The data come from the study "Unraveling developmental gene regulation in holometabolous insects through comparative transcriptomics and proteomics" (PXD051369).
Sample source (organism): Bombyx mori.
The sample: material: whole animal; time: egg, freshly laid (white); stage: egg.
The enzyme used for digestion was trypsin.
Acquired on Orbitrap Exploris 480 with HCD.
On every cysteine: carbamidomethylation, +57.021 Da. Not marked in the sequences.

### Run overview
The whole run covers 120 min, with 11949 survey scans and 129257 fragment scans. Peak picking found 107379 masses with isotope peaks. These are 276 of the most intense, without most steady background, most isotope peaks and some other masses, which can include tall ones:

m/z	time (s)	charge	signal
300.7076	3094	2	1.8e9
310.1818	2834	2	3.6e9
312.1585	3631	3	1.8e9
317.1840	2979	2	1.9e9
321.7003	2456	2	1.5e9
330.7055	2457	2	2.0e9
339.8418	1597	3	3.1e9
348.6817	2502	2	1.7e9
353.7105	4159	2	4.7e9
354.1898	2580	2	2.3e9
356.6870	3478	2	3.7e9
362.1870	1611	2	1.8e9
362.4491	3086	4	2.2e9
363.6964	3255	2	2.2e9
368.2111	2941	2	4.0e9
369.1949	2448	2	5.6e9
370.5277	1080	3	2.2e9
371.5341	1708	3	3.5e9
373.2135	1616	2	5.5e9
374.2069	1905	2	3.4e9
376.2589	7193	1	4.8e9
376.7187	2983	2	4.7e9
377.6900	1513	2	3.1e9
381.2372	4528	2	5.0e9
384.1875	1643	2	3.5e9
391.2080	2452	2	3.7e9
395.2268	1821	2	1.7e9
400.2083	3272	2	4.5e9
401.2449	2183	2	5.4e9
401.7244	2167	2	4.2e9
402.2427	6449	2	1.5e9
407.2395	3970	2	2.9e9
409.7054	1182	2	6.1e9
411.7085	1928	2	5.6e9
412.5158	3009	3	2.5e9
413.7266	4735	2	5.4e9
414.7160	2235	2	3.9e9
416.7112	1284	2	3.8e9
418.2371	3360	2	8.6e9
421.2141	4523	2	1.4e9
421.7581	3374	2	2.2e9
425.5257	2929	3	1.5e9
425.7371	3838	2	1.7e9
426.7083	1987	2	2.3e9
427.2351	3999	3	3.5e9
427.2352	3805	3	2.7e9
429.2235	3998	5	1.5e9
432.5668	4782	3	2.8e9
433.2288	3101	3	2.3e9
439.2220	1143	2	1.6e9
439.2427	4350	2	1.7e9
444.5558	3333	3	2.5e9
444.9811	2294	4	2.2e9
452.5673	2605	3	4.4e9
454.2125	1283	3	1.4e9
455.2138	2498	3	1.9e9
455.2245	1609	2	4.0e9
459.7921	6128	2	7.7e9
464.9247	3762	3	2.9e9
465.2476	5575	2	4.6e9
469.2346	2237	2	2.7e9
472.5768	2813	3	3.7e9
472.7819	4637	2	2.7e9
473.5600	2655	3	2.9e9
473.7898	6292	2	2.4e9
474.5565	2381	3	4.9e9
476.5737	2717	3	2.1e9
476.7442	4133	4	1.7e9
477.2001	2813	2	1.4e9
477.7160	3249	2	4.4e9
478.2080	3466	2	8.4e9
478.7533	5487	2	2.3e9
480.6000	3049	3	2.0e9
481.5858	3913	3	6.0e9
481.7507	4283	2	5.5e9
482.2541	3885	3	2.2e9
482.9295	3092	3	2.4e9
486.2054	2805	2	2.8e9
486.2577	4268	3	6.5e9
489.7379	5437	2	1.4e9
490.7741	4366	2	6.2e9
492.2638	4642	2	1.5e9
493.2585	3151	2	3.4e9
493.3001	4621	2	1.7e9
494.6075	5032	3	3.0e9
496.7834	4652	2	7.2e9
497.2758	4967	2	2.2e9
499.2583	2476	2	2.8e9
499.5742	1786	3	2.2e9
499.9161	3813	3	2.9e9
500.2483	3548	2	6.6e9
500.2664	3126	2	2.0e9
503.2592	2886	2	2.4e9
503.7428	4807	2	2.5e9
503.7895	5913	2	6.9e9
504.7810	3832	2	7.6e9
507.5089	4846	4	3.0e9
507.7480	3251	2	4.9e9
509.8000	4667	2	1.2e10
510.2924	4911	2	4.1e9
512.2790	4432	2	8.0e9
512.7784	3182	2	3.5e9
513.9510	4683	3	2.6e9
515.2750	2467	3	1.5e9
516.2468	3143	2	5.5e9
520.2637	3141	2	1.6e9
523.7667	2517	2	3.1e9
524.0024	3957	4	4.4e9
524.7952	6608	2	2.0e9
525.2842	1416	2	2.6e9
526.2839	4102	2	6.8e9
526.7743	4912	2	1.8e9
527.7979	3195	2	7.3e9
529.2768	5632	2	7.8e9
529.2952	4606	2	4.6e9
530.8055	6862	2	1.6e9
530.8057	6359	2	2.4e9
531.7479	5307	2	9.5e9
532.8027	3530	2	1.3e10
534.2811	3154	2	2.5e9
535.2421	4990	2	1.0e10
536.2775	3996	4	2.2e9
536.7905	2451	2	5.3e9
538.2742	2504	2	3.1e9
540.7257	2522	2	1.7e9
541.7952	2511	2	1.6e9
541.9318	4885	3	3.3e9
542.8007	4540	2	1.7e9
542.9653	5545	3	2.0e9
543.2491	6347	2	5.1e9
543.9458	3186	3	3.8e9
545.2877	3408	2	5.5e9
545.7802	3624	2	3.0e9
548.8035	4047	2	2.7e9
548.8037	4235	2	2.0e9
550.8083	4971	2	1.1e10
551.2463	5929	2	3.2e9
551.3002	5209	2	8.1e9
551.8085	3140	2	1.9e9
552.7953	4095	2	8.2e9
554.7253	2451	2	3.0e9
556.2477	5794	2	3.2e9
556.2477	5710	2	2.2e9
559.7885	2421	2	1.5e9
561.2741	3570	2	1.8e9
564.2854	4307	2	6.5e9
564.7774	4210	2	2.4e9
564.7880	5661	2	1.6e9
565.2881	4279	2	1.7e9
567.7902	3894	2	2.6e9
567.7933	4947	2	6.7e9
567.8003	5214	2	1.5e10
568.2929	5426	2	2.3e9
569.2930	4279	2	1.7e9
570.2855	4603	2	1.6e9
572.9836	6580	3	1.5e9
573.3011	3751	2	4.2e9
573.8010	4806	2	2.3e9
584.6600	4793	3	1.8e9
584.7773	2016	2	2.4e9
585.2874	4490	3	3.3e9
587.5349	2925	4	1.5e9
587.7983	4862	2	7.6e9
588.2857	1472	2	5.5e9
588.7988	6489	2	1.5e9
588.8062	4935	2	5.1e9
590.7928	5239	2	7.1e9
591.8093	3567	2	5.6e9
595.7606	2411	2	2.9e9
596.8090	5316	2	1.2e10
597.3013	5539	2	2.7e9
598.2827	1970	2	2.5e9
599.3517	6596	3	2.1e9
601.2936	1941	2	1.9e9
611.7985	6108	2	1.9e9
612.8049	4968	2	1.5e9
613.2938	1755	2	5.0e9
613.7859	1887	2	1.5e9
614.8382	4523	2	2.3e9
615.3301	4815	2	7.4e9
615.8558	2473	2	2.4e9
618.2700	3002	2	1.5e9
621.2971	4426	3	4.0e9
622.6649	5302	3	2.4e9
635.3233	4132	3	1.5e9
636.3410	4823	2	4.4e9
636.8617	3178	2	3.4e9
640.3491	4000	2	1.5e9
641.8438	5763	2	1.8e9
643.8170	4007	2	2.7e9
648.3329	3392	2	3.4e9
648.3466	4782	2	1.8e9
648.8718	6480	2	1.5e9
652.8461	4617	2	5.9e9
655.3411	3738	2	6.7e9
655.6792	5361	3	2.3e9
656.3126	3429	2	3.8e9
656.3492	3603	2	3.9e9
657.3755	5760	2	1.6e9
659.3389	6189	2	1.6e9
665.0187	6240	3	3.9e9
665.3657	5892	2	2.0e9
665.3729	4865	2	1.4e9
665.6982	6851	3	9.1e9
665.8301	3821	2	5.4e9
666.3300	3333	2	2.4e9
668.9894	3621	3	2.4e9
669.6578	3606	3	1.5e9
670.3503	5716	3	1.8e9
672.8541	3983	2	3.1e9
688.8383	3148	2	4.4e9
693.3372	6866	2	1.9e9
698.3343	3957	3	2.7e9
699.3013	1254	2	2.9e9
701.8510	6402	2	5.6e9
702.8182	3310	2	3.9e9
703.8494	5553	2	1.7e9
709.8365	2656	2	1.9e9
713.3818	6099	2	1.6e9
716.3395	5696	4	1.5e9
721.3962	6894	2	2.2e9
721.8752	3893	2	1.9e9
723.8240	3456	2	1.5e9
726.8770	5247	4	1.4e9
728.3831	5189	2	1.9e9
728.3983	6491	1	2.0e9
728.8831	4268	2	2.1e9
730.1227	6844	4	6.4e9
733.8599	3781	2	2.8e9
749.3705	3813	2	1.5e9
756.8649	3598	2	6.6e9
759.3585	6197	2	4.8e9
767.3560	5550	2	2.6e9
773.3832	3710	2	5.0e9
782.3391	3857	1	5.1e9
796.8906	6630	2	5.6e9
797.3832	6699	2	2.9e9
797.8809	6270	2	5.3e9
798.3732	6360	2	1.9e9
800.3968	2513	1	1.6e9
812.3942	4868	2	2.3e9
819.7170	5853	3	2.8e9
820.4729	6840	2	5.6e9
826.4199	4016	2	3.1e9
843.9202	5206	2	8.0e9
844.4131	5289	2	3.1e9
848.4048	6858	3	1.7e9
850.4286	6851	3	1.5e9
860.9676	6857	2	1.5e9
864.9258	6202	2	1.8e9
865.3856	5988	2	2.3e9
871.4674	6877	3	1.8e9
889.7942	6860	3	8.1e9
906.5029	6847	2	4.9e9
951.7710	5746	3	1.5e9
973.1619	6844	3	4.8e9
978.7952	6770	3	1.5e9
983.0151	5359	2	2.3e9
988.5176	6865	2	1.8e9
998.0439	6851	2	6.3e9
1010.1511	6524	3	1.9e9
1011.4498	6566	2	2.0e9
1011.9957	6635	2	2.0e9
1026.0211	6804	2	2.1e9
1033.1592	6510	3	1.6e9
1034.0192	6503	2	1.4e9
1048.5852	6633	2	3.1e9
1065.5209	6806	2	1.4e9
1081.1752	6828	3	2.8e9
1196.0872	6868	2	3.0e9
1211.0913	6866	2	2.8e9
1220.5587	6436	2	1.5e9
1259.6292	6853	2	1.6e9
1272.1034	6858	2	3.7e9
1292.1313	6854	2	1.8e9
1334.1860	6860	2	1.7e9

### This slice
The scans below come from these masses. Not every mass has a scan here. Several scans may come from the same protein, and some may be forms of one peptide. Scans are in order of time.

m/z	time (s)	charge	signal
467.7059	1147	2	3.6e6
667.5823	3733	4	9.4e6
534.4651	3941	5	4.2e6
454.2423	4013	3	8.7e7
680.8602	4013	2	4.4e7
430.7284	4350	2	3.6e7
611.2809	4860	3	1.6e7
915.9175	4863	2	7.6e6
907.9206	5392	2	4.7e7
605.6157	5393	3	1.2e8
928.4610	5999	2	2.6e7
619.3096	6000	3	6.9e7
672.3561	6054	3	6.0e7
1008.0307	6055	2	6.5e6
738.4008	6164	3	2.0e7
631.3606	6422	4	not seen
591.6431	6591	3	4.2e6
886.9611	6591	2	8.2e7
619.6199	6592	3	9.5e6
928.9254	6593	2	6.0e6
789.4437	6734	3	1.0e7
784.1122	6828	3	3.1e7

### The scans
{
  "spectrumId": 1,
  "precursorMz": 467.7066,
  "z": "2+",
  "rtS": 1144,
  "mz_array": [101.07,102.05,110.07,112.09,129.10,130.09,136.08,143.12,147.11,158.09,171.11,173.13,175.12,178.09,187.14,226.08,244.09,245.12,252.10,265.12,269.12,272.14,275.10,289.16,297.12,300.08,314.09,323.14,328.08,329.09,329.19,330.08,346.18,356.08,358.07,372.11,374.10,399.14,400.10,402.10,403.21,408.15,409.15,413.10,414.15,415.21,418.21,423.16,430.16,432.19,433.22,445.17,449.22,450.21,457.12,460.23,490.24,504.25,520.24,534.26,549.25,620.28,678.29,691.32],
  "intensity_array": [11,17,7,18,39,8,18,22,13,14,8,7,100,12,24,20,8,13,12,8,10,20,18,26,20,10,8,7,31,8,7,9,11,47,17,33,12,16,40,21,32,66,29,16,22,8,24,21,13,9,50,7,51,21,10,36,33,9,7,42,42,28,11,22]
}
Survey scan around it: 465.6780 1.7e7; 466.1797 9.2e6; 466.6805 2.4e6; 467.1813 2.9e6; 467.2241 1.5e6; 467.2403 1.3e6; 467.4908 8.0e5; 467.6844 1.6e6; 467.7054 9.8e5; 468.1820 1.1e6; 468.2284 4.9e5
Peak annotations: 102.05: a1, 112.09: imm(R-NH3), 158.09: y1-NH3, 175.12: y1, 226.08: b2-H2O, 244.09: b2, 272.14: y2-NH3, 289.16: y2, 297.12: b3-H2O, 418.21: y3, 549.25: y4, 620.28: y5, 691.32: y6
Proposed sequence: ENAAMENR
Match probability: 99%
Other contenders: n/a
Protein: Serine protease nudel (692672, A0A8R2C6P3)

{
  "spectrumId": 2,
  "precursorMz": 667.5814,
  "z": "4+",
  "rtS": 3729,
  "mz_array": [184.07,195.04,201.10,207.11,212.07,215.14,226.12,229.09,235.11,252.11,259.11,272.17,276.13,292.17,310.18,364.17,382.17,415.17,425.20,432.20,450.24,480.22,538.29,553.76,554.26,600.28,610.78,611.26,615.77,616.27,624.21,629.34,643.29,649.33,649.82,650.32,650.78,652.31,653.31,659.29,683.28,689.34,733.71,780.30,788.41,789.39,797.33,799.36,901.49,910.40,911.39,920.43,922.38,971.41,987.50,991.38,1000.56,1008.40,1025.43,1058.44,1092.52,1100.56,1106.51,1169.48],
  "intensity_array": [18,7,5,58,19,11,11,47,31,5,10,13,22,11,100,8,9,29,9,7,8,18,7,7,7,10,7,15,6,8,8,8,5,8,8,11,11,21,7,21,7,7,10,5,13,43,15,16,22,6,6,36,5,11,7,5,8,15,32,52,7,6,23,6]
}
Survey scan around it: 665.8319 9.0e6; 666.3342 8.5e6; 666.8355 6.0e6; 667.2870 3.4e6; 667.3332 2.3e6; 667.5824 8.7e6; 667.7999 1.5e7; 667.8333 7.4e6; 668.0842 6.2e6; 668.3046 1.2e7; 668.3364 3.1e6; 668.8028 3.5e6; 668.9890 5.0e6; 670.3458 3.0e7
Peak annotations: 207.11: a2, 235.11: b2, 292.17: y2-H2O, 310.18: y2, 364.17: b3-H2O, 382.17: b3, 689.34: y5, 733.71: y18^3+, 788.41: y6, 901.49: y7, 987.50: y16^2+, 1000.56: y8
Proposed sequence: FSFSPQEQNHQVTHVIVNQHYK
Match probability: 90%
Other contenders: n/a
Protein: Serine protease nudel (692672, A0A8R2C6P3)
Apparently also in the isolation window: NNWMHNLDYK, charge 2, m/z 667.80; its peaks: 229.09: b2, 415.17: b3, 425.20: y3, 538.29: y4, 683.28: b5, 789.39: y6, 910.40: b7, 920.43: y7, 1025.43: b8, 1106.51: y8

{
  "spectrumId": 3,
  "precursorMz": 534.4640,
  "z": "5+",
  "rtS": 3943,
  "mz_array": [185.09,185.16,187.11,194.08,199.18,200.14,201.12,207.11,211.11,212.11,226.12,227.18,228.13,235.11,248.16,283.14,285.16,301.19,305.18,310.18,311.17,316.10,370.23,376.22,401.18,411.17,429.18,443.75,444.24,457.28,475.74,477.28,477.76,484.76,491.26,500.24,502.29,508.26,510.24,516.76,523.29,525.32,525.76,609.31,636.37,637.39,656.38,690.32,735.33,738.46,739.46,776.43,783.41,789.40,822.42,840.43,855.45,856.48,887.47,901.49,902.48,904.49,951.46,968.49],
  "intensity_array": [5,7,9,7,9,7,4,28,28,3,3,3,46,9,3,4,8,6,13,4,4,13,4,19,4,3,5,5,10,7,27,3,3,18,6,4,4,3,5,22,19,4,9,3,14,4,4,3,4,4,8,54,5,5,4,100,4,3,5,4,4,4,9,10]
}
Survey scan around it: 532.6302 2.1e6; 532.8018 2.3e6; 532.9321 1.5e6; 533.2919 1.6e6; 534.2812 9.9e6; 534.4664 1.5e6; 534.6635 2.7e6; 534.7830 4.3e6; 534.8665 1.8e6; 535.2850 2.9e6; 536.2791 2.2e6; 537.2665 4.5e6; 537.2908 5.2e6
Peak annotations: 207.11: a2, 235.11: b2, 310.18: y2, 690.32: y5, 789.40: y6, 902.48: y7
Proposed sequence: FSFSPQEQNHQVTHVIVN[+0.9840]QHYK
Match probability: 50%
Other contenders: FSFSPQEQNHQVTHVIVNQ[+0.9840]HYK (10%)
The fragments leave the site open.
Protein: Serine protease nudel (692672, A0A8R2C6P3), if the peptide is right

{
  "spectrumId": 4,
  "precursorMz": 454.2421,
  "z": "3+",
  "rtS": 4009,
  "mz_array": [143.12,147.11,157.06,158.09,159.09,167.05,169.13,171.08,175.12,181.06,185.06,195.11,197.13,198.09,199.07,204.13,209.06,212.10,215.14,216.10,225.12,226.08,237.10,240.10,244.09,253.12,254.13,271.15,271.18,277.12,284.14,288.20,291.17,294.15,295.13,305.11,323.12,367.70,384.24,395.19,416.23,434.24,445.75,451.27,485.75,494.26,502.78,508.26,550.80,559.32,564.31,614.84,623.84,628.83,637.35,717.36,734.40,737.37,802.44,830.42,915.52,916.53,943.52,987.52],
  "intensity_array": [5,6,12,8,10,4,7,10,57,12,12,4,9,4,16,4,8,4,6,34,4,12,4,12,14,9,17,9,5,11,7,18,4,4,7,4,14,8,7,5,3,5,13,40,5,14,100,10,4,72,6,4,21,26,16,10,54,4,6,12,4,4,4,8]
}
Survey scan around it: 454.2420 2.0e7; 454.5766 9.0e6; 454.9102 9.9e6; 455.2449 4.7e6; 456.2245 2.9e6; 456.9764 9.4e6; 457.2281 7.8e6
Peak annotations: 158.09: y1-NH3, 159.09: imm(W), 175.12: y1, 216.10: a2, 226.08: b2-H2O, 244.09: b2, 271.18: y2-NH3, 284.14: internal-PW, 288.20: y2, 367.70: y5^2+, 384.24: internal-LNR, 416.23: y9^3+, 434.24: y3-NH3, 445.75: y6^2+, 451.27: y3, 494.26: y7-NH3^2+, 502.78: y7^2+, 550.80: y8-NH3^2+, 559.32: y8^2+, 614.84: y9-H2O^2+, 623.84: y9^2+, 637.35: y4, 734.40: y5, 987.52: y7-NH3
Proposed sequence: NELNRPWYIR
Match probability: 99%
Other contenders: n/a
Protein: Serine protease nudel (692672, A0A8R2C6P3)

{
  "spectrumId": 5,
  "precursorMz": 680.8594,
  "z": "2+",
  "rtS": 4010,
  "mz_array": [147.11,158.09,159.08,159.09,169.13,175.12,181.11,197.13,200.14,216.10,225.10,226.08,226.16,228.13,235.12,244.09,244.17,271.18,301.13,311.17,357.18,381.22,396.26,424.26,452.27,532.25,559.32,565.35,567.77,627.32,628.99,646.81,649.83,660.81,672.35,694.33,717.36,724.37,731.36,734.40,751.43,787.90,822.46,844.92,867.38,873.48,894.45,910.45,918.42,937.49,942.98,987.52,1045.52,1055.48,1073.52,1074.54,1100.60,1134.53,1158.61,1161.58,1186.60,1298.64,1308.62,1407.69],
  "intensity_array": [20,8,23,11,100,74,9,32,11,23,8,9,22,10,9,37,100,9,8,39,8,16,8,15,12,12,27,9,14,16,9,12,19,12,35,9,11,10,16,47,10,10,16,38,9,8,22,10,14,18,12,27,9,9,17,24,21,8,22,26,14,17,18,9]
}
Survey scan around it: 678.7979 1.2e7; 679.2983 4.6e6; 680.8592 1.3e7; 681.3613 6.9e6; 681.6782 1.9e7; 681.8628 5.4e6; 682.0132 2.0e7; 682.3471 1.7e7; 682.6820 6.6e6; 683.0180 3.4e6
Same neutral mass as scan 4, at another charge and at about the same time. Recurring here: scan 4's b2, y1, y5 and y8^2+.
Peak annotations: 158.09: y1-NH3, 159.09: imm(W), 175.12: y1, 216.10: a2, 226.08: b2-H2O, 244.09: b2, 271.18: y2-NH3, 357.18: b3, 559.32: y8^2+, 627.32: b5, 672.35: precursor-NH3^2+, 724.37: b6, 734.40: y5, 873.48: y6-NH3, 910.45: b7, 987.52: y7-NH3, 1045.52: a8, 1073.52: b8, 1100.60: y8-NH3, 1158.61: a9, 1186.60: b9
Proposed sequence: NELNRPWYIR
Match probability: 99%
Other contenders: n/a
Protein: Serine protease nudel (692672, A0A8R2C6P3)

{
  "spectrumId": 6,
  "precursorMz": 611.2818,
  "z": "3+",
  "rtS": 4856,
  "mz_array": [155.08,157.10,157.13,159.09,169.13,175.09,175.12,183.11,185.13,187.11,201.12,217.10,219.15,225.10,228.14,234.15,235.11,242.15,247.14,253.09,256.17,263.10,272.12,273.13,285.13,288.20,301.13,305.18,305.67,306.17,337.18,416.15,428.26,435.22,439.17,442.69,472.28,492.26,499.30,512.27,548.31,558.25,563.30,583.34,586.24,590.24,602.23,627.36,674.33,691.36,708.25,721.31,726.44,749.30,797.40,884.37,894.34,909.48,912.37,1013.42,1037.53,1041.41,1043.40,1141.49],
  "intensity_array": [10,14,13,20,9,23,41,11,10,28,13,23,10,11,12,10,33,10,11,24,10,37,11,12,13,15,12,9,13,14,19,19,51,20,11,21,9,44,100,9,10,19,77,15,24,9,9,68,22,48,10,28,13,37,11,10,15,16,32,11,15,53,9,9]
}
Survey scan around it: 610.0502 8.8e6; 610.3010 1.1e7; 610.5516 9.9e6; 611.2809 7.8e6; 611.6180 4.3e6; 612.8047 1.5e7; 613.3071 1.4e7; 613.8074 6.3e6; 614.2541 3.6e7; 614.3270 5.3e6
Peak annotations: 159.09: imm(W), 175.12: y1, 288.20: y2, 416.15: internal-DHY, 428.26: y4-CH4SO, 439.17: internal-WDH, 492.26: y4, 499.30: y5-CH4SO, 558.25: a4, 563.30: y5, 586.24: b4, 627.36: y6-CH4SO, 674.33: y6-NH3, 691.36: y6, 721.31: a5, 749.30: b5, 884.37: a6, 912.37: b6, 1013.42: a7, 1041.41: b7
Proposed sequence: FWDHYYEVQAGM[+15.9949]LR isolated at M+1
Match probability: 99%
Other contenders: n/a
Protein: Serine protease nudel (692672, A0A8R2C6P3)

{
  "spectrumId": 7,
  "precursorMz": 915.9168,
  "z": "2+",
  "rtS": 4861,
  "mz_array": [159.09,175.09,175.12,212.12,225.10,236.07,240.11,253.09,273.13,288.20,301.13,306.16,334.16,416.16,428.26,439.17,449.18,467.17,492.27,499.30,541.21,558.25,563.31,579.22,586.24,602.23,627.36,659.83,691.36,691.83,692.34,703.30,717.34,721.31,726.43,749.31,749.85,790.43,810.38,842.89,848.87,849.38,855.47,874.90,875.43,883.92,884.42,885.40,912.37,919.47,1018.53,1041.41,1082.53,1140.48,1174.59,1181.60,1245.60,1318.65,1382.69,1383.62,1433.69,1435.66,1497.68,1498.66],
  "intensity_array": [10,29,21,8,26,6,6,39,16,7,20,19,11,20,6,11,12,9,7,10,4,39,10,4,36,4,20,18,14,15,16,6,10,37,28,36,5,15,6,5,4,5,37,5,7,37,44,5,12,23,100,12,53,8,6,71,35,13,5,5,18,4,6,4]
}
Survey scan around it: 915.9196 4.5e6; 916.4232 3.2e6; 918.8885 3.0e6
Peak annotations: 159.09: imm(W), 175.12: y1, 288.20: y2, 306.16: a2, 334.16: b2, 416.16: internal-DHY, 428.26: y4-CH4SO, 439.17: internal-WDH, 449.18: b3, 492.27: y4, 499.30: y5-CH4SO, 558.25: a4, 563.31: y5, 579.22: internal-DHYY, 586.24: b4, 627.36: y6-CH4SO, 659.83: y11-CH4SO^2+, 691.36: y6, 691.83: y11^2+, 692.34: y11^2+ isotope, 721.31: a5, 726.43: y7-CH4SO, 749.31: b5, 790.43: y7, 855.47: y8-CH4SO, 883.92: precursor-CH4SO^2+, 884.42: precursor-CH4SO^2+ isotope, 912.37: b6, 919.47: y8, 1018.53: y9-CH4SO, 1041.41: b7, 1082.53: y9, 1140.48: b8, 1181.60: y10-CH4SO, 1245.60: y10, 1318.65: y11-CH4SO, 1433.69: y12-CH4SO, 1497.68: y12
Proposed sequence: FWDHYYEVQAGM[+15.9949]LR
Match probability: 99%
Other contenders: n/a
Protein: Serine protease nudel (692672, A0A8R2C6P3)

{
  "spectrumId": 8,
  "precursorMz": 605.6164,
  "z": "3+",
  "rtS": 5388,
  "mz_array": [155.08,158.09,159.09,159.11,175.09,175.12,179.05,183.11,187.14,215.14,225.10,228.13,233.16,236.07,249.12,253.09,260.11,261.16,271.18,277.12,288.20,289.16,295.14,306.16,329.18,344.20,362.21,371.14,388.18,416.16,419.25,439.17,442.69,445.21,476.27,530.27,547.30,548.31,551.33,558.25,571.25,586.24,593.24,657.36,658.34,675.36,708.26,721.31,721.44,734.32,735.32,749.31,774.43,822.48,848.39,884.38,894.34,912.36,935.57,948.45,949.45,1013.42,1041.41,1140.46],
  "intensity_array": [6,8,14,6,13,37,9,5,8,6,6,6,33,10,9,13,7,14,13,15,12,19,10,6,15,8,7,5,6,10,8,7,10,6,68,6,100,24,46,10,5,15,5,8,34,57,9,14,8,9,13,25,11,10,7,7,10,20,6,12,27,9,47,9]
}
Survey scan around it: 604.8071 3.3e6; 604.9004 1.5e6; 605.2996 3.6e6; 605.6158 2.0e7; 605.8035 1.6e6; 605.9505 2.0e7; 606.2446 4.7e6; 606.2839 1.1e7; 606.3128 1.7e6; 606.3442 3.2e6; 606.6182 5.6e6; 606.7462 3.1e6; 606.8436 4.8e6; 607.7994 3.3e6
Against scan 7, this peptide measures about 15.99 Da lighter. Shared peaks include that scan's b4, b5, b6, b7, y1 and y2. Shifted by that mass: scan 7's y4 to 476.27, y5 to 547.30, y6 to 675.36, y7 to 774.43.
Peak annotations: 158.09: y1-NH3, 159.09: imm(W), 175.12: y1, 225.10: internal-DH-CO, 228.13: internal-VQ, 253.09: internal-DH, 260.11: internal-AGM, 271.18: y2-NH3, 288.20: y2, 306.16: a2, 416.16: internal-DHY, 419.25: y3, 439.17: internal-WDH, 476.27: y4, 547.30: y5, 558.25: a4, 586.24: b4, 593.24: internal-HYYE, 658.34: y6-NH3, 675.36: y6, 721.31: a5, 749.31: b5, 774.43: y7, 884.38: a6, 912.36: b6, 1013.42: a7, 1041.41: b7
Proposed sequence: FWDHYYEVQAGMLR
Match probability: 99%
Other contenders: n/a
Protein: Serine protease nudel (692672, A0A8R2C6P3)

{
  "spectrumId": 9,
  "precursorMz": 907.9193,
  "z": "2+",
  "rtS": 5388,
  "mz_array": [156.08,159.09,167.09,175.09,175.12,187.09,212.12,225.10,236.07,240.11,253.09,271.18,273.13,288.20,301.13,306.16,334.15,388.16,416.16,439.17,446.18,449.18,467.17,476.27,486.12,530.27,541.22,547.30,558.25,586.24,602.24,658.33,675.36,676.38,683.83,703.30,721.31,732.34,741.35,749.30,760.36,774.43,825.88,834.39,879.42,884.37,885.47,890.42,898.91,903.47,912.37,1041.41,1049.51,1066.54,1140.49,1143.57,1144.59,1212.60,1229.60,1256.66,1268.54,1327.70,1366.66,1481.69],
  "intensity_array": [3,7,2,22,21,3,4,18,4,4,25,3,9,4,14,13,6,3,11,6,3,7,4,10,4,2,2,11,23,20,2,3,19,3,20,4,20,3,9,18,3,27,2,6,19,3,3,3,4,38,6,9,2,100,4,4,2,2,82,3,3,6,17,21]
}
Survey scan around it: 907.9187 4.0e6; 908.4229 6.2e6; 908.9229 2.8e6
Same neutral mass as scan 8, at another charge and at about the same time. Shared peaks include that scan's b6, b7, y1, y2, y4, y5, y6 and y7.
Peak annotations: 159.09: imm(W), 175.12: y1, 225.10: internal-DH-CO, 253.09: internal-DH, 271.18: y2-NH3, 273.13: internal-HY-CO, 288.20: y2, 301.13: internal-HY, 306.16: a2, 334.15: b2, 416.16: internal-DHY, 439.17: internal-WDH, 449.18: b3, 476.27: y4, 530.27: y5-NH3, 547.30: y5, 558.25: a4, 586.24: b4, 602.24: internal-WDHY, 658.33: y6-NH3, 675.36: y6, 683.83: y11^2+, 721.31: a5, 732.34: y12-H2O^2+, 741.35: y12^2+, 749.30: b5, 774.43: y7, 834.39: y13^2+, 898.91: precursor-H2O^2+, 903.47: y8, 912.37: b6, 1041.41: b7, 1049.51: y9-NH3, 1066.54: y9, 1229.60: y10, 1268.54: b9, 1366.66: y11, 1481.69: y12
Proposed sequence: FWDHYYEVQAGMLR
Match probability: 99%
Other contenders: n/a
Protein: Serine protease nudel (692672, A0A8R2C6P3)

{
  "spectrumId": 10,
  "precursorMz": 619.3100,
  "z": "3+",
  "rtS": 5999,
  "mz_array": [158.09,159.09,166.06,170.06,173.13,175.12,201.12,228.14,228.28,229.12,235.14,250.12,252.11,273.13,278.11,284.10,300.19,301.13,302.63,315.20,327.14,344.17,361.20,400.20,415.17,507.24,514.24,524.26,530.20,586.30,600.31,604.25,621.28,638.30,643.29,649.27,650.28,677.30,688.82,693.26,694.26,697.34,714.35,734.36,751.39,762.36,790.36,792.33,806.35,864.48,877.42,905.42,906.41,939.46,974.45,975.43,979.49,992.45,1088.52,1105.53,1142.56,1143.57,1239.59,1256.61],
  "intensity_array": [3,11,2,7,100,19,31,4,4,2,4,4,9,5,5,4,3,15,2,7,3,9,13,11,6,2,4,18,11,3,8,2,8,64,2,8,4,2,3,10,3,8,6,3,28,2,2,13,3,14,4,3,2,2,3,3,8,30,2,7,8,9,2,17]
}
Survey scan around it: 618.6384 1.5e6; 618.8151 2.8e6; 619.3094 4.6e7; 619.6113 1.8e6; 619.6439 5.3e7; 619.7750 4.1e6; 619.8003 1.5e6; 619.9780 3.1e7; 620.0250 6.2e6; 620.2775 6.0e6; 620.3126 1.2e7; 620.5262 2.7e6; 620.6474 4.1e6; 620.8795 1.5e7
Peak annotations: 158.09: y1-NH3, 159.09: imm(W), 173.13: a2, 175.12: y1, 201.12: b2, 228.14: internal-LN, 229.12: internal-DL, 250.12: internal-NY-CO, 252.11: internal-HN, 273.13: internal-YH-CO, 278.11: internal-NY, 300.19: b3, 301.13: internal-YH, 344.17: y2-NH3, 361.20: y2, 400.20: internal-VYH, 415.17: internal-YHN, 507.24: y3-NH3, 514.24: internal-VYHN, 524.26: y3, 530.20: internal-HNYD, 600.31: b5, 621.28: y4-NH3, 638.30: y4, 688.82: y10-NH3^2+, 697.34: y10^2+, 714.35: b6, 734.36: y5-NH3, 751.39: y5, 864.48: y6, 877.42: b7, 975.43: b8-NH3, 979.49: y7, 992.45: b8, 1088.52: b9-NH3, 1105.53: b9, 1142.56: y8, 1143.57: y8 isotope, 1239.59: y9-NH3, 1256.61: y9
Proposed sequence: SLVYHNYDLLNYWR
Match probability: 99%
Other contenders: n/a
Protein: Serine protease nudel (692672, A0A8R2C6P3)

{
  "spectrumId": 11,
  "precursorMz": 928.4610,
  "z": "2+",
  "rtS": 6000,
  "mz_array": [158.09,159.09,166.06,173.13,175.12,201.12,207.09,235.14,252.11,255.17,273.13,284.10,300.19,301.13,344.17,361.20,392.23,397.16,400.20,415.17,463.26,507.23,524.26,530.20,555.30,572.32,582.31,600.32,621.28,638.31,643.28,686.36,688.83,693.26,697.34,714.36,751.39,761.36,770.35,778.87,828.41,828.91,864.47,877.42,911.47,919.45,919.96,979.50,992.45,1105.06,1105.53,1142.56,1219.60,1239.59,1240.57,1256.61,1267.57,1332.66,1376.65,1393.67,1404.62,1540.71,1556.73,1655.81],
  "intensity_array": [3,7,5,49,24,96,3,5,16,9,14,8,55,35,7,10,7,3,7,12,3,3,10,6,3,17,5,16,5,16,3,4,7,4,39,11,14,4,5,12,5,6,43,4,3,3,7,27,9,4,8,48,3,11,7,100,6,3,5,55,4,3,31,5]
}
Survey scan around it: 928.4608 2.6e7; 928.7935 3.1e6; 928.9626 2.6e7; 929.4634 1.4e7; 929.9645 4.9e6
The same neutral mass as scan 10, in a different charge state and at about the same time. Recurring here: scan 10's y3, y4, y5, y6, y7, y8, y9 and y10^2+.
Peak annotations: 158.09: y1-NH3, 159.09: imm(W), 173.13: a2, 175.12: y1, 201.12: b2, 252.11: internal-HN, 273.13: internal-YH-CO, 300.19: b3, 301.13: internal-YH, 344.17: y2-NH3, 361.20: y2, 400.20: internal-VYH, 415.17: internal-YHN, 463.26: b4, 507.23: y3-NH3, 524.26: y3, 530.20: internal-HNYD, 572.32: a5, 582.31: b5-H2O, 600.32: b5, 621.28: y4-NH3, 638.31: y4, 686.36: a6, 688.83: y10-NH3^2+, 697.34: y10^2+, 714.36: b6, 751.39: y5, 770.35: y11-NH3^2+, 778.87: y11^2+, 828.41: y12^2+, 828.91: y12^2+ isotope, 864.47: y6, 877.42: b7, 979.50: y7, 992.45: b8, 1105.53: b9, 1142.56: y8, 1239.59: y9-NH3, 1256.61: y9, 1332.66: b11, 1376.65: y10-NH3, 1393.67: y10, 1556.73: y11, 1655.81: y12
Proposed sequence: SLVYHNYDLLNYWR
Match probability: 99%
Other contenders: n/a
Protein: Serine protease nudel (692672, A0A8R2C6P3)

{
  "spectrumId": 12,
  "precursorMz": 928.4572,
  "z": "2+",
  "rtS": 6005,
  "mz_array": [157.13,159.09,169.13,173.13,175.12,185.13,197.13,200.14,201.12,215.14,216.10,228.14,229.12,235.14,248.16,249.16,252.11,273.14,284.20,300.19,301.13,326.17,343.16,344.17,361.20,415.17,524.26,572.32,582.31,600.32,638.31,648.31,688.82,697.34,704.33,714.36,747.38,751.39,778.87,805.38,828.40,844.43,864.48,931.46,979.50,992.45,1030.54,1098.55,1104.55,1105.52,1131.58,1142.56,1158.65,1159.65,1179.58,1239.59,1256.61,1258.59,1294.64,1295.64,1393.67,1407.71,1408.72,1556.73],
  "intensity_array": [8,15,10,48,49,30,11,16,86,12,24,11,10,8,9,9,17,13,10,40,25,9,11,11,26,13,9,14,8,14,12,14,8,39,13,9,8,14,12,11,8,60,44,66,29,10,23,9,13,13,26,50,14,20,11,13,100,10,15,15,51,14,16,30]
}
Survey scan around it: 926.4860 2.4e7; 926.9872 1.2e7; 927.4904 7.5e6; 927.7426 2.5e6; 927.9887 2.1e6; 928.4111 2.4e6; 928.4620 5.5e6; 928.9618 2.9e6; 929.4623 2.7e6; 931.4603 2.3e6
Same precursor as scan 11 and at about the same time. The peaks in common include that scan's y7, y8, y9, y10, y10^2+, y11, y11^2+ and y12^2+.
Peak annotations: 159.09: imm(W), 173.13: a2, 175.12: y1, 200.14: internal-LN-CO, 201.12: b2, 228.14: internal-LN, 229.12: internal-DL, 252.11: internal-HN, 273.14: internal-YH-CO, 300.19: b3, 301.13: internal-YH, 344.17: y2-NH3, 361.20: y2, 415.17: internal-YHN, 524.26: y3, 572.32: a5, 582.31: b5-H2O, 600.32: b5, 638.31: y4, 688.82: y10-NH3^2+, 697.34: y10^2+, 714.36: b6, 751.39: y5, 778.87: y11^2+, 828.40: y12^2+, 864.48: y6, 979.50: y7, 992.45: b8, 1105.52: b9, 1142.56: y8, 1256.61: y9, 1393.67: y10, 1556.73: y11
Proposed sequence: SLVYHNYDLLNYWR
Match probability: 99%
Other contenders: n/a
Protein: Serine protease nudel (692672, A0A8R2C6P3)

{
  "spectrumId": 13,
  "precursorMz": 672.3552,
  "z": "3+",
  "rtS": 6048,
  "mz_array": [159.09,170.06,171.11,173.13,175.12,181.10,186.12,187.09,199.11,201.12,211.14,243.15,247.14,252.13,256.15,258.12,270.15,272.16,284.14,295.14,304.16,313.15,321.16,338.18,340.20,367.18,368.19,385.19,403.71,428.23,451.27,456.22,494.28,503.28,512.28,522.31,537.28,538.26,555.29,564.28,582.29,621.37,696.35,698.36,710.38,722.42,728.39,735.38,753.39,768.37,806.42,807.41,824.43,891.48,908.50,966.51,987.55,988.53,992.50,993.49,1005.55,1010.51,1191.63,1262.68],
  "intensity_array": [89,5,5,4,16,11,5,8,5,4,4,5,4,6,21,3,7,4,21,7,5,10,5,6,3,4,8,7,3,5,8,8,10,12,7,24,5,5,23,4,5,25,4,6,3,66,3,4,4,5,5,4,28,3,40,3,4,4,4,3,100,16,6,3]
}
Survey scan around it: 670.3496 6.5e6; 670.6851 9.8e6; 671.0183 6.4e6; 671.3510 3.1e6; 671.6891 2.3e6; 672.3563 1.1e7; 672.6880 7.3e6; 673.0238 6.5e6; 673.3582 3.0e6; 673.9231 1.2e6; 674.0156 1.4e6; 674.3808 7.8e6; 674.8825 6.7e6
Peak annotations: 159.09: imm(W), 171.11: internal-VA, 173.13: internal-TV-CO, 175.12: y1, 181.10: internal-PT-H2O, 186.12: internal-GK, 199.11: internal-PT, 201.12: internal-TV, 243.15: b3, 252.13: internal-PTA-H2O, 256.15: internal-WP-CO, 258.12: internal-AW, 270.15: internal-PTA, 272.16: internal-TVA, 284.14: internal-WP, 295.14: internal-PSQ-H2O, 313.15: internal-PSQ, 321.16: y2-NH3, 338.18: y2, 340.20: b4, 367.18: internal-PWT-H2O, 368.19: b8-H2O^2+, 385.19: internal-PWT, 403.71: b9-H2O^2+, 451.27: y3, 456.22: internal-PTAW, 494.28: y8-H2O^2+, 503.28: y8^2+, 522.31: y4, 537.28: b6-H2O, 538.26: b6-NH3, 555.29: b6, 582.29: internal-PSQPTA, 621.37: y5, 722.42: y6, 735.38: b8-H2O, 753.39: b8, 806.42: b9-H2O, 807.41: b9-NH3, 824.43: b9, 891.48: y7-NH3, 908.50: y7, 987.55: y8-H2O, 988.53: y8-NH3, 992.50: b10-H2O, 993.49: b10-NH3, 1005.55: y8, 1010.51: b10, 1191.63: y9, 1262.68: y10
Proposed sequence: GGKPSQPTAWPWTVAIYR
Match probability: 99%
Other contenders: n/a
Protein: Serine protease nudel (692672, A0A8R2C6P3)

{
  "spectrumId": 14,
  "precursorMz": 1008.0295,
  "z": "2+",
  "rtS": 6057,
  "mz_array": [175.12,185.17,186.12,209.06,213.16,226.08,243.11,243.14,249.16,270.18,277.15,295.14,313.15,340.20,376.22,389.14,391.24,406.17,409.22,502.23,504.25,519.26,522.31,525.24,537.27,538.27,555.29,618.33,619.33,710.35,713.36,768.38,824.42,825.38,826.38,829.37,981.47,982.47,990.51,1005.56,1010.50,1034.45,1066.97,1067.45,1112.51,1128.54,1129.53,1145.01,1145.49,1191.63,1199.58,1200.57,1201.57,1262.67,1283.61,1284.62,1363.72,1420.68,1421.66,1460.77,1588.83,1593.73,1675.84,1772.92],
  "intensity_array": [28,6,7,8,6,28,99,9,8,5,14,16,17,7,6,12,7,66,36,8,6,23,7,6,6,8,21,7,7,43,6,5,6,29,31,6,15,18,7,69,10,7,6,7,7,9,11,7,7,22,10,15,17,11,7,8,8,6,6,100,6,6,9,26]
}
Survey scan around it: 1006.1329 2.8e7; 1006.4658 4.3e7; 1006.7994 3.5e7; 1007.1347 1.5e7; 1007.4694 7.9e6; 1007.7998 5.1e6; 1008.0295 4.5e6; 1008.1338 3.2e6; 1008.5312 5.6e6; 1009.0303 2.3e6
The same neutral mass as scan 13, at another charge and at about the same time. Recurring here: scan 13's b3, b4, b6, b10, y1, y8, y9 and y10.
Peak annotations: 175.12: y1, 243.14: b3, 295.14: internal-PSQ-H2O, 313.15: internal-PSQ, 340.20: b4, 409.22: b5-H2O, 537.27: b6-H2O, 538.27: b6-NH3, 555.29: b6, 1005.56: y8, 1010.50: b10, 1191.63: y9, 1262.67: y10, 1363.72: y11, 1460.77: y12, 1588.83: y13, 1772.92: y15
Proposed sequence: GGKPSQPTAWPWTVAIYR
Match probability: 99%
Other contenders: n/a
Protein: Serine protease nudel (692672, A0A8R2C6P3)

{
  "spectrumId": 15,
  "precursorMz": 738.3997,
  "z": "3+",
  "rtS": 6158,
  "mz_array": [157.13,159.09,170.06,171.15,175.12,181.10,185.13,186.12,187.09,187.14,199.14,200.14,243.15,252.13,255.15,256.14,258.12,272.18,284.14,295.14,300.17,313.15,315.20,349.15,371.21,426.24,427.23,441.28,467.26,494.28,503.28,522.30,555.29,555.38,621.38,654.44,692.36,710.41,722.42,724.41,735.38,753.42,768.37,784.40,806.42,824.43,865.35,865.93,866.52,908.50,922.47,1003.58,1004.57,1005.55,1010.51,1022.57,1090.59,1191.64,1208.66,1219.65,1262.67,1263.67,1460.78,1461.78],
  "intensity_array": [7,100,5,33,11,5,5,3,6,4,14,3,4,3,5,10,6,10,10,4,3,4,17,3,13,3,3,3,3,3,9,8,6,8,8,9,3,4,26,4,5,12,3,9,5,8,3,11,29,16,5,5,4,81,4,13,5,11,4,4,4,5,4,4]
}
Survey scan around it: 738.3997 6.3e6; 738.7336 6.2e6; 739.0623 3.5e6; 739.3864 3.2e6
Against scan 14, the neutral mass is about 198.13 Da heavier. The peaks in common include scan 14's y1, y8, y9, y10 and y12. Moved by the same mass: scan 14's b3 to 441.28 (b5 here), b6 to 753.42 (b8 here).
Peak annotations: 157.13: internal-AI-CO, 159.09: imm(W), 171.15: a2, 175.12: y1, 185.13: internal-AI, 186.12: internal-GK, 199.14: b2, 243.15: internal-GGK, 256.14: internal-WP-CO, 258.12: internal-AW, 284.14: internal-WP, 295.14: internal-PSQ-H2O, 313.15: internal-PSQ, 441.28: b5, 467.26: b10-H2O^2+, 494.28: y8-H2O^2+, 503.28: y8^2+, 522.30: y4, 621.38: y5, 722.42: y6, 753.42: b8, 908.50: y7, 1005.55: y8, 1022.57: b11, 1191.64: y9, 1262.67: y10, 1263.67: y10 isotope, 1460.78: y12, 1461.78: y12 isotope
Proposed sequence: VVGGKPSQPTAWPWTVAIYR
Match probability: 99%
Other contenders: n/a
Protein: Serine protease nudel (692672, A0A8R2C6P3)

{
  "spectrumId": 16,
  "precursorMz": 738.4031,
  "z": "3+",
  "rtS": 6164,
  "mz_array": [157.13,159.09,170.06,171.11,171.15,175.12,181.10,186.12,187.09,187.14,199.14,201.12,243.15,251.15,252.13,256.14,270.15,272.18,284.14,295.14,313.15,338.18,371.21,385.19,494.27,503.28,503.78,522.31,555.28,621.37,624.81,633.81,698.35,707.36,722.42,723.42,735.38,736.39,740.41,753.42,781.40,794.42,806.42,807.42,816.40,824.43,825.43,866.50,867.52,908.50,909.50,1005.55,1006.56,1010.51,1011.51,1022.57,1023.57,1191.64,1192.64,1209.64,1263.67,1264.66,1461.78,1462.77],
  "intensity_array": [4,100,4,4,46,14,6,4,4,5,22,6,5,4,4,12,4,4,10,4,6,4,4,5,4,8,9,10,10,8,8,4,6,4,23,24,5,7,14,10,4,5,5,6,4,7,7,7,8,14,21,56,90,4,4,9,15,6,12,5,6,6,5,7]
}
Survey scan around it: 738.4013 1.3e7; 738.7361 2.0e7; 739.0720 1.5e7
The same precursor as scan 15 and at about the same time. The peaks in common include scan 15's y1, y4, y5, y6, y7, y8, y8^2+ and y9.
Peak annotations: 159.09: imm(W), 171.11: internal-VA, 171.15: a2, 175.12: y1, 186.12: internal-GK, 199.14: b2, 201.12: internal-TV, 243.15: internal-GGK, 252.13: internal-PTA-H2O, 256.14: internal-WP-CO, 270.15: internal-PTA, 284.14: internal-WP, 295.14: internal-PSQ-H2O, 313.15: internal-PSQ, 338.18: y2, 385.19: internal-PWT, 494.27: y8-H2O^2+, 503.28: y8^2+, 503.78: y8^2+ isotope, 522.31: y4, 621.37: y5, 722.42: y6, 753.42: b8, 908.50: y7, 1005.55: y8, 1022.57: b11, 1191.64: y9
Proposed sequence: VVGGKPSQPTAWPWTVAIYR
Match probability: 99%
Other contenders: n/a
Protein: Serine protease nudel (692672, A0A8R2C6P3)

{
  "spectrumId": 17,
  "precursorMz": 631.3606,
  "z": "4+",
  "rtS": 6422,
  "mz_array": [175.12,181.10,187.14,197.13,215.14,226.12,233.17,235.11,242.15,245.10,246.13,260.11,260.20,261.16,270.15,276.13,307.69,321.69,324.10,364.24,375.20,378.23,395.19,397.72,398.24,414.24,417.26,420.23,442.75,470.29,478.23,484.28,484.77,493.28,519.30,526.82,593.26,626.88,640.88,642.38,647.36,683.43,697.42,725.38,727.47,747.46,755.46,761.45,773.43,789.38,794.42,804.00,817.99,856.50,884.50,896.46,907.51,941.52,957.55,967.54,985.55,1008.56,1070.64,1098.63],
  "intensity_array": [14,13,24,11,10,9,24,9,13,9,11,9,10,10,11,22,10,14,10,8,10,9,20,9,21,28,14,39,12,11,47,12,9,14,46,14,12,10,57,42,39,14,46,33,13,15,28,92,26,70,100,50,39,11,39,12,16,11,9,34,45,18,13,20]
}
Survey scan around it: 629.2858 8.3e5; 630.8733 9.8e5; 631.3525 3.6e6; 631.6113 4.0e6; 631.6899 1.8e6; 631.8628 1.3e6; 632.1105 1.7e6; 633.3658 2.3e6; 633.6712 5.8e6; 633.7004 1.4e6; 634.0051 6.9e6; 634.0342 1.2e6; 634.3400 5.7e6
Peak annotations: 395.19: y7^2+, 414.24: y4-CH4SO, 470.29: b8^2+, 478.23: y4, 593.26: y5, 640.88: b11^2+, 697.42: b12^2+, 725.38: y7-CH4SO, 761.45: b13^2+, 789.38: y7, 817.99: b14^2+
Proposed sequence: RETGLIIRPPFIQIVPVDPM[+15.9949]SK
Match probability: 90%
Other contenders: n/a
Protein: Serine protease nudel (692672, A0A8R2C6P3)
Apparently also in the isolation window: FLRPQLETIFQVCIK, charge 3, m/z 631.36; its peaks: 260.20: y2, 261.16: b2, 417.26: b3, 420.23: y3, 519.30: y4, 642.38: b5, 647.36: y5, 755.46: b6, 794.42: y6, 884.50: b7, 907.51: y7, 985.55: b8, 1008.56: y8, 1098.63: b9

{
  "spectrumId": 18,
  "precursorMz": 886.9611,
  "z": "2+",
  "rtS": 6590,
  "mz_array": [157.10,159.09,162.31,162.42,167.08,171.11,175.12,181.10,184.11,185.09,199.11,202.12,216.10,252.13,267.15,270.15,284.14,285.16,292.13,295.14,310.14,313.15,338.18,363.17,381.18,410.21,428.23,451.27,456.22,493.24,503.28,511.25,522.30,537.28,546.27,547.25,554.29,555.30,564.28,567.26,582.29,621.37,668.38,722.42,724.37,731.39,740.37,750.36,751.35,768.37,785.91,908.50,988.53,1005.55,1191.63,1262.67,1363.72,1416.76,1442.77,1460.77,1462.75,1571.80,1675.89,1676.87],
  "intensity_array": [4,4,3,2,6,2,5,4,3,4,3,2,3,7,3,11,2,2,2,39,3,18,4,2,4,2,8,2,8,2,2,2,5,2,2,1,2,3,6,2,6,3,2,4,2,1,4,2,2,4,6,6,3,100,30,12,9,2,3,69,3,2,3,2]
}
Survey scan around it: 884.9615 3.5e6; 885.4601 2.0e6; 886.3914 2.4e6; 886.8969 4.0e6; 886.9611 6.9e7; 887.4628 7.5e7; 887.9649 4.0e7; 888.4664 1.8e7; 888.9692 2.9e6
Relative to scan 13, the neutral mass is about 242.14 Da lighter. The peaks in common include scan 13's y4, y5, y6, y7, y8, y8^2+, y9 and y10. Moved by the same mass: that scan's b6 to 313.15 (b3 here), b8 to 511.25 (b5 here), b9 to 582.29 (b6 here), b10 to 768.37 (b7 here).
Peak annotations: 157.10: a2, 159.09: imm(W), 167.08: b2-H2O, 171.11: internal-VA, 175.12: y1, 181.10: internal-PT-H2O, 185.09: b2, 199.11: internal-PT, 216.10: internal-SQ, 252.13: internal-PTA-H2O, 270.15: internal-PTA, 284.14: internal-WP, 285.16: a3, 295.14: b3-H2O, 313.15: b3, 338.18: y2, 410.21: b4, 451.27: y3, 456.22: internal-PTAW, 493.24: b5-H2O, 503.28: y8^2+, 511.25: b5, 522.30: y4, 554.29: a6, 555.30: internal-PWTVA, 564.28: b6-H2O, 582.29: b6, 621.37: y5, 668.38: internal-PWTVAI, 722.42: y6, 740.37: a7, 750.36: b7-H2O, 751.35: b7-NH3, 768.37: b7, 785.91: y13-H2O^2+, 908.50: y7, 988.53: y8-NH3, 1005.55: y8, 1191.63: y9, 1262.67: y10, 1363.72: y11, 1442.77: y12-H2O, 1460.77: y12, 1571.80: y13-NH3
Proposed sequence: PSQPTAWPWTVAIYR
Match probability: 99%
Other contenders: n/a
Protein: Serine protease nudel (692672, A0A8R2C6P3)

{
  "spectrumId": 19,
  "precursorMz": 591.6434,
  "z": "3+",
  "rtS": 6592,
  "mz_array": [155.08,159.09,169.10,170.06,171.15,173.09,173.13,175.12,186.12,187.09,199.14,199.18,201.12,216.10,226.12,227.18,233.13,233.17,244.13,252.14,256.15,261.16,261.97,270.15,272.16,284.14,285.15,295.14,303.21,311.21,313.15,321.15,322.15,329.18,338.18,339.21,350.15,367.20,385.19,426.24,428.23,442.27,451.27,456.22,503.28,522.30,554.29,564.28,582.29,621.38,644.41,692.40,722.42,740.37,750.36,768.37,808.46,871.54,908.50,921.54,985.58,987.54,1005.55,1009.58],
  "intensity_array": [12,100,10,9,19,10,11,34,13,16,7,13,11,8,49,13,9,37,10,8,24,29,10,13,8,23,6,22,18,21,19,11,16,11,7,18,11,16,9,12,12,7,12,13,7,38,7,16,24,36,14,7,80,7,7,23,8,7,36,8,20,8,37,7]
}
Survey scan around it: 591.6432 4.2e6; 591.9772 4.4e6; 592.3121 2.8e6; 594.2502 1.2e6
The same neutral mass as scan 18, at another charge and at about the same time. Shared peaks include scan 18's y2, y3, y4, y5, y6, y7, y8 and y8^2+.
Peak annotations: 155.08: internal-TA-H2O, 159.09: imm(W), 173.09: internal-TA, 173.13: internal-TV-CO, 175.12: y1, 201.12: internal-TV, 216.10: internal-SQ, 226.12: internal-QP, 252.14: internal-PTA-H2O, 256.15: internal-WP-CO, 270.15: internal-PTA, 272.16: internal-TVA, 284.14: internal-WP, 295.14: b3-H2O, 313.15: b3, 321.15: y2-NH3, 338.18: y2, 385.19: internal-PWT, 451.27: y3, 456.22: internal-PTAW, 503.28: y8^2+, 522.30: y4, 554.29: a6, 564.28: b6-H2O, 582.29: b6, 621.38: y5, 722.42: y6, 740.37: a7, 750.36: b7-H2O, 768.37: b7, 908.50: y7, 987.54: y8-H2O, 1005.55: y8
Proposed sequence: PSQPTAWPWTVAIYR
Match probability: 98%
Other contenders: n/a
Protein: Serine protease nudel (692672, A0A8R2C6P3)

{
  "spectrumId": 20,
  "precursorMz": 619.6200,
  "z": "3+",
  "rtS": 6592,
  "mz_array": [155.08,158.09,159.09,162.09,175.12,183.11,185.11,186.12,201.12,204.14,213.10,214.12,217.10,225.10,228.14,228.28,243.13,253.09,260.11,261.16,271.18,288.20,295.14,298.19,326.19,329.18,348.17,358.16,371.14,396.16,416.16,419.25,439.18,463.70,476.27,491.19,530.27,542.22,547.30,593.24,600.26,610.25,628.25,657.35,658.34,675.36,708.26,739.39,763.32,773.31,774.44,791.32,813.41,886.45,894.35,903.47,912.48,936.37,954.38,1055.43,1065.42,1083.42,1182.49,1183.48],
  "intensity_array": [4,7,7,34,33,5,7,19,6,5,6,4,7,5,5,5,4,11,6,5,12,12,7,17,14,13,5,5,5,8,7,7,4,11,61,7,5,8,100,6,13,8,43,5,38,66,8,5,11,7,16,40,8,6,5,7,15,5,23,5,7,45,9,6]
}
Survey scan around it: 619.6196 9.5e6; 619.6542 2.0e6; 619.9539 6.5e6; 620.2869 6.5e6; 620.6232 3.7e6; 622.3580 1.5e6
Against scan 8, the neutral mass is about 42.01 Da heavier. The peaks in common include that scan's y1, y2, y3, y4, y5 and y6. Moved by the same mass: that scan's b4 to 628.25, b5 to 791.32, b6 to 954.38, b7 to 1083.42.
Peak annotations: 158.09: y1-NH3, 159.09: imm(W), 162.09: a1, 175.12: y1, 225.10: internal-DH-CO, 228.14: internal-VQ, 253.09: internal-DH, 260.11: internal-AGM, 271.18: y2-NH3, 288.20: y2, 348.17: a2, 358.16: b2-H2O, 396.16: b5^2+, 416.16: internal-DHY, 419.25: y3, 439.18: internal-WDH, 476.27: y4, 491.19: b3, 530.27: y5-NH3, 542.22: b7^2+, 547.30: y5, 593.24: internal-HYYE, 600.26: a4, 610.25: b4-H2O, 628.25: b4, 658.34: y6-NH3, 675.36: y6, 763.32: a5, 773.31: b5-H2O, 791.32: b5, 886.45: y8-NH3, 903.47: y8, 936.37: b6-H2O, 954.38: b6, 1055.43: a7, 1065.42: b7-H2O, 1083.42: b7, 1182.49: b8
Proposed sequence: [+42.0106]-FWDHYYEVQAGMLR
Match probability: 80%
Other contenders: n/a
Protein: Serine protease nudel (692672, A0A8R2C6P3), if the peptide is right

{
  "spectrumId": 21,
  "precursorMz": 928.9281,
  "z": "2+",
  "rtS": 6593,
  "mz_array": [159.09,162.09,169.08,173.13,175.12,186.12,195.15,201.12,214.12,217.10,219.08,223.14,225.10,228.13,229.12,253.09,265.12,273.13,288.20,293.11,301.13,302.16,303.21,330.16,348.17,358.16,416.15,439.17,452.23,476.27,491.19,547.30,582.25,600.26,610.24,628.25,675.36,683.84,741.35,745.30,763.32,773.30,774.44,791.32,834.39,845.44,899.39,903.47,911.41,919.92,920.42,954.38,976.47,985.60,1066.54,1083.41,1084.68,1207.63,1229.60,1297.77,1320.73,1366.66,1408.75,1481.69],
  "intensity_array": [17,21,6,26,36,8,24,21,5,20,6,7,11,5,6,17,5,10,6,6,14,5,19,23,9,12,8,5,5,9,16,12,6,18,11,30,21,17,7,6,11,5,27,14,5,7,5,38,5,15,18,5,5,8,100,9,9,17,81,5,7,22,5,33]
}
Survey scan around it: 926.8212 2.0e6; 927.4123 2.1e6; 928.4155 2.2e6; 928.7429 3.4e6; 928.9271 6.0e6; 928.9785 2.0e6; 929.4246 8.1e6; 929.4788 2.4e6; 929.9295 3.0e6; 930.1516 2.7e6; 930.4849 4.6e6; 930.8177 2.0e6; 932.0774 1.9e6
Relative to scan 8, this peptide measures about 42.01 Da heavier. Shared peaks include scan 8's y1, y2, y4, y5, y6 and y7. Moved by the same mass: that scan's b4 to 628.25, b5 to 791.32, b6 to 954.38.
Peak annotations: 159.09: imm(W), 162.09: a1, 175.12: y1, 201.12: internal-EV-CO, 225.10: internal-DH-CO, 228.13: internal-VQ, 229.12: internal-EV, 253.09: internal-DH, 265.12: internal-YE-CO, 273.13: internal-HY-CO, 288.20: y2, 293.11: internal-YE, 301.13: internal-HY, 348.17: a2, 358.16: b2-H2O, 476.27: y4, 491.19: b3, 547.30: y5, 600.26: a4, 610.24: b4-H2O, 628.25: b4, 675.36: y6, 683.84: y11^2+, 741.35: y12^2+, 763.32: a5, 773.30: b5-H2O, 774.44: y7, 791.32: b5, 834.39: y13^2+, 903.47: y8, 919.92: precursor-H2O^2+, 920.42: precursor-NH3^2+, 954.38: b6, 1066.54: y9, 1229.60: y10, 1366.66: y11, 1481.69: y12
Proposed sequence: [+42.0106]-FWDHYYEVQAGMLR
Match probability: 90%
Other contenders: n/a
Protein: Serine protease nudel (692672, A0A8R2C6P3)

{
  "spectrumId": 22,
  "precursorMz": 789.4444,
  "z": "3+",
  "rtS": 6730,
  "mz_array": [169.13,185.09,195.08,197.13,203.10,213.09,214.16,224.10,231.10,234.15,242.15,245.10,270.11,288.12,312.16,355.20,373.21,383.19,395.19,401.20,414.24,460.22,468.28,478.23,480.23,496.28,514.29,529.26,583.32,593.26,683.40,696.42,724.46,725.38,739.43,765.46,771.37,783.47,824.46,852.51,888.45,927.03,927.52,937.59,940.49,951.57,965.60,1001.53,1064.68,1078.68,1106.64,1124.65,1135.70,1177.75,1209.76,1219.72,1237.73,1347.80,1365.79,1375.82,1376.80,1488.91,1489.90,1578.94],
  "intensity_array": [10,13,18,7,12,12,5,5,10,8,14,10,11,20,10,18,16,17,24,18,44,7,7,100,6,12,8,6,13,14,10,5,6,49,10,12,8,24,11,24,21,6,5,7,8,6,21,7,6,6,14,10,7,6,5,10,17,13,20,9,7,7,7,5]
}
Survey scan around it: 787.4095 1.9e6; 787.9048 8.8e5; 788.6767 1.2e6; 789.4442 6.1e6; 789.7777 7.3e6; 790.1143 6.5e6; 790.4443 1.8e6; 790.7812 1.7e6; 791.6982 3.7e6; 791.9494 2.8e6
Relative to scan 17, this peptide measures about 156.10 Da lighter. The peaks in common include scan 17's y4, y5 and y7^2+. Shifted by that mass, divided by the ion's charge: that scan's b13^2+ to 683.40 (b12^2+ here).
Peak annotations: 169.13: internal-VP-CO, 197.13: internal-VP, 203.10: a2, 213.09: b2-H2O, 214.16: internal-IQ-CO, 231.10: b2, 234.15: y2, 242.15: internal-IQ, 245.10: internal-PM[+15.9949], 270.11: b3-H2O, 288.12: b3, 312.16: internal-PVD, 373.21: a4, 383.19: b4-H2O, 395.19: y7^2+, 401.20: b4, 414.24: y4-CH4SO, 460.22: y4-H2O, 478.23: y4, 496.28: b5-H2O, 514.29: b5, 529.26: y5-CH4SO, 583.32: internal-PPFIQ, 593.26: y5, 683.40: b12^2+, 725.38: y7-CH4SO, 765.46: b7-H2O, 771.37: y7-H2O, 783.47: b7, 824.46: y8-CH4SO, 888.45: y8, 927.03: y16^2+, 1001.53: y9, 1106.64: b10-H2O, 1124.65: b10, 1219.72: b11-H2O, 1237.73: b11, 1365.79: b12
Proposed sequence: ETGLIIRPPFIQIVPVDPM[+15.9949]SK
Match probability: 99%
Other contenders: n/a
Protein: Serine protease nudel (692672, A0A8R2C6P3)

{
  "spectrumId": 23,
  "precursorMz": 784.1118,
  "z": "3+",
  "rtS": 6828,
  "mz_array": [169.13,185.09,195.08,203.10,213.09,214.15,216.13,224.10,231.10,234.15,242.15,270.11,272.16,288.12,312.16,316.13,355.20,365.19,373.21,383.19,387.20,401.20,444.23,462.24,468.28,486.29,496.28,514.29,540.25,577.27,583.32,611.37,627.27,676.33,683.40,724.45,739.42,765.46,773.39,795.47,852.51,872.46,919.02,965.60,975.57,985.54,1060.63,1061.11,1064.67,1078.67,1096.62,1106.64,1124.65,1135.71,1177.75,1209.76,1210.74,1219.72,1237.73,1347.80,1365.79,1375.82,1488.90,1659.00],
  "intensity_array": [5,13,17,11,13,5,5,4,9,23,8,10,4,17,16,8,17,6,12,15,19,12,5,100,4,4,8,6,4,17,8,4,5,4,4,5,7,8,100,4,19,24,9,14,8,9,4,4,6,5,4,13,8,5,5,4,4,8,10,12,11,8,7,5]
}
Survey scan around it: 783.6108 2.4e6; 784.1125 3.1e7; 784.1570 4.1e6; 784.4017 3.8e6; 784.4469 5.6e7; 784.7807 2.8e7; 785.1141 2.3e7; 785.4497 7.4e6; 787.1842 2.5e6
Against scan 22, this peptide measures about 16.00 Da lighter. Shared peaks include scan 22's b3, b4, b5, b10, b11, b12, b12^2+ and y2. Shifted by that mass, divided by the ion's charge: that scan's y4 to 462.24, y5 to 577.27, y7^2+ to 387.20, y8 to 872.46, y9 to 985.54.
Peak annotations: 203.10: a2, 213.09: b2-H2O, 214.15: internal-IQ-CO, 216.13: y2-H2O, 231.10: b2, 234.15: y2, 242.15: internal-IQ, 270.11: b3-H2O, 272.16: internal-TGL, 288.12: b3, 312.16: internal-PVD, 316.13: internal-PMS, 365.19: y3, 373.21: a4, 383.19: b4-H2O, 387.20: y7^2+, 401.20: b4, 444.23: y4-H2O, 462.24: y4, 486.29: a5, 496.28: b5-H2O, 514.29: b5, 540.25: internal-PVDPM, 577.27: y5, 583.32: internal-PPFIQ, 683.40: b12^2+, 765.46: b7-H2O, 773.39: y7, 872.46: y8, 919.02: y16^2+, 975.57: y17^2+, 985.54: y9, 1106.64: b10-H2O, 1124.65: b10, 1219.72: b11-H2O, 1237.73: b11, 1365.79: b12
Proposed sequence: ETGLIIRPPFIQIVPVDPMSK
Match probability: 99%
Other contenders: n/a
Protein: Serine protease nudel (692672, A0A8R2C6P3)

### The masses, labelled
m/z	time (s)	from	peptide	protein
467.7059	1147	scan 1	ENAAMENR	Serine protease nudel (A0A8R2C6P3)
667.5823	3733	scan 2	FSFSPQEQNHQVTHVIVNQHYK	Serine protease nudel (A0A8R2C6P3)
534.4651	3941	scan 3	FSFSPQEQNHQVTHVIVN[+0.9840]QHYK (only a guess)	Serine protease nudel (A0A8R2C6P3), if the peptide is right
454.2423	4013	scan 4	NELNRPWYIR	Serine protease nudel (A0A8R2C6P3)
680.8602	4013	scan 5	NELNRPWYIR	Serine protease nudel (A0A8R2C6P3)
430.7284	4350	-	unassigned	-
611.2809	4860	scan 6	FWDHYYEVQAGM[+15.9949]LR isolated at M+1	Serine protease nudel (A0A8R2C6P3)
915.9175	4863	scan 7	FWDHYYEVQAGM[+15.9949]LR	Serine protease nudel (A0A8R2C6P3)
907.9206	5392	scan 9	FWDHYYEVQAGMLR	Serine protease nudel (A0A8R2C6P3)
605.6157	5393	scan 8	FWDHYYEVQAGMLR	Serine protease nudel (A0A8R2C6P3)
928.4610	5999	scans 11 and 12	SLVYHNYDLLNYWR	Serine protease nudel (A0A8R2C6P3)
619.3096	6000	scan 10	SLVYHNYDLLNYWR	Serine protease nudel (A0A8R2C6P3)
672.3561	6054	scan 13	GGKPSQPTAWPWTVAIYR	Serine protease nudel (A0A8R2C6P3)
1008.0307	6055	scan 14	GGKPSQPTAWPWTVAIYR	Serine protease nudel (A0A8R2C6P3)
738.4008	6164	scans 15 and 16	VVGGKPSQPTAWPWTVAIYR	Serine protease nudel (A0A8R2C6P3)
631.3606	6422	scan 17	RETGLIIRPPFIQIVPVDPM[+15.9949]SK	Serine protease nudel (A0A8R2C6P3)
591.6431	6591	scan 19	PSQPTAWPWTVAIYR	Serine protease nudel (A0A8R2C6P3)
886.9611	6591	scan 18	PSQPTAWPWTVAIYR	Serine protease nudel (A0A8R2C6P3)
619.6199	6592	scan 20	[+42.0106]-FWDHYYEVQAGMLR (uncertain)	Serine protease nudel (A0A8R2C6P3), if the peptide is right
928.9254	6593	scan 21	[+42.0106]-FWDHYYEVQAGMLR	Serine protease nudel (A0A8R2C6P3)
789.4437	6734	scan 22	ETGLIIRPPFIQIVPVDPM[+15.9949]SK	Serine protease nudel (A0A8R2C6P3)
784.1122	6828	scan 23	ETGLIIRPPFIQIVPVDPMSK	Serine protease nudel (A0A8R2C6P3)

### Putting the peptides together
- Scans 1, 2, 4, 5, 6, 7, 8, 9, 10, 11, 12, 13, 14, 15, 16, 17, 18, 19, 21, 22 and 23: 10 peptides of Serine protease nudel (692672, A0A8R2C6P3). These scans cover residues 501-522, 568-575, 602-615, 618-627, 635-654, 680-693 and 695-716 of its 2014 residues. Scans 3 and 20 may belong here too.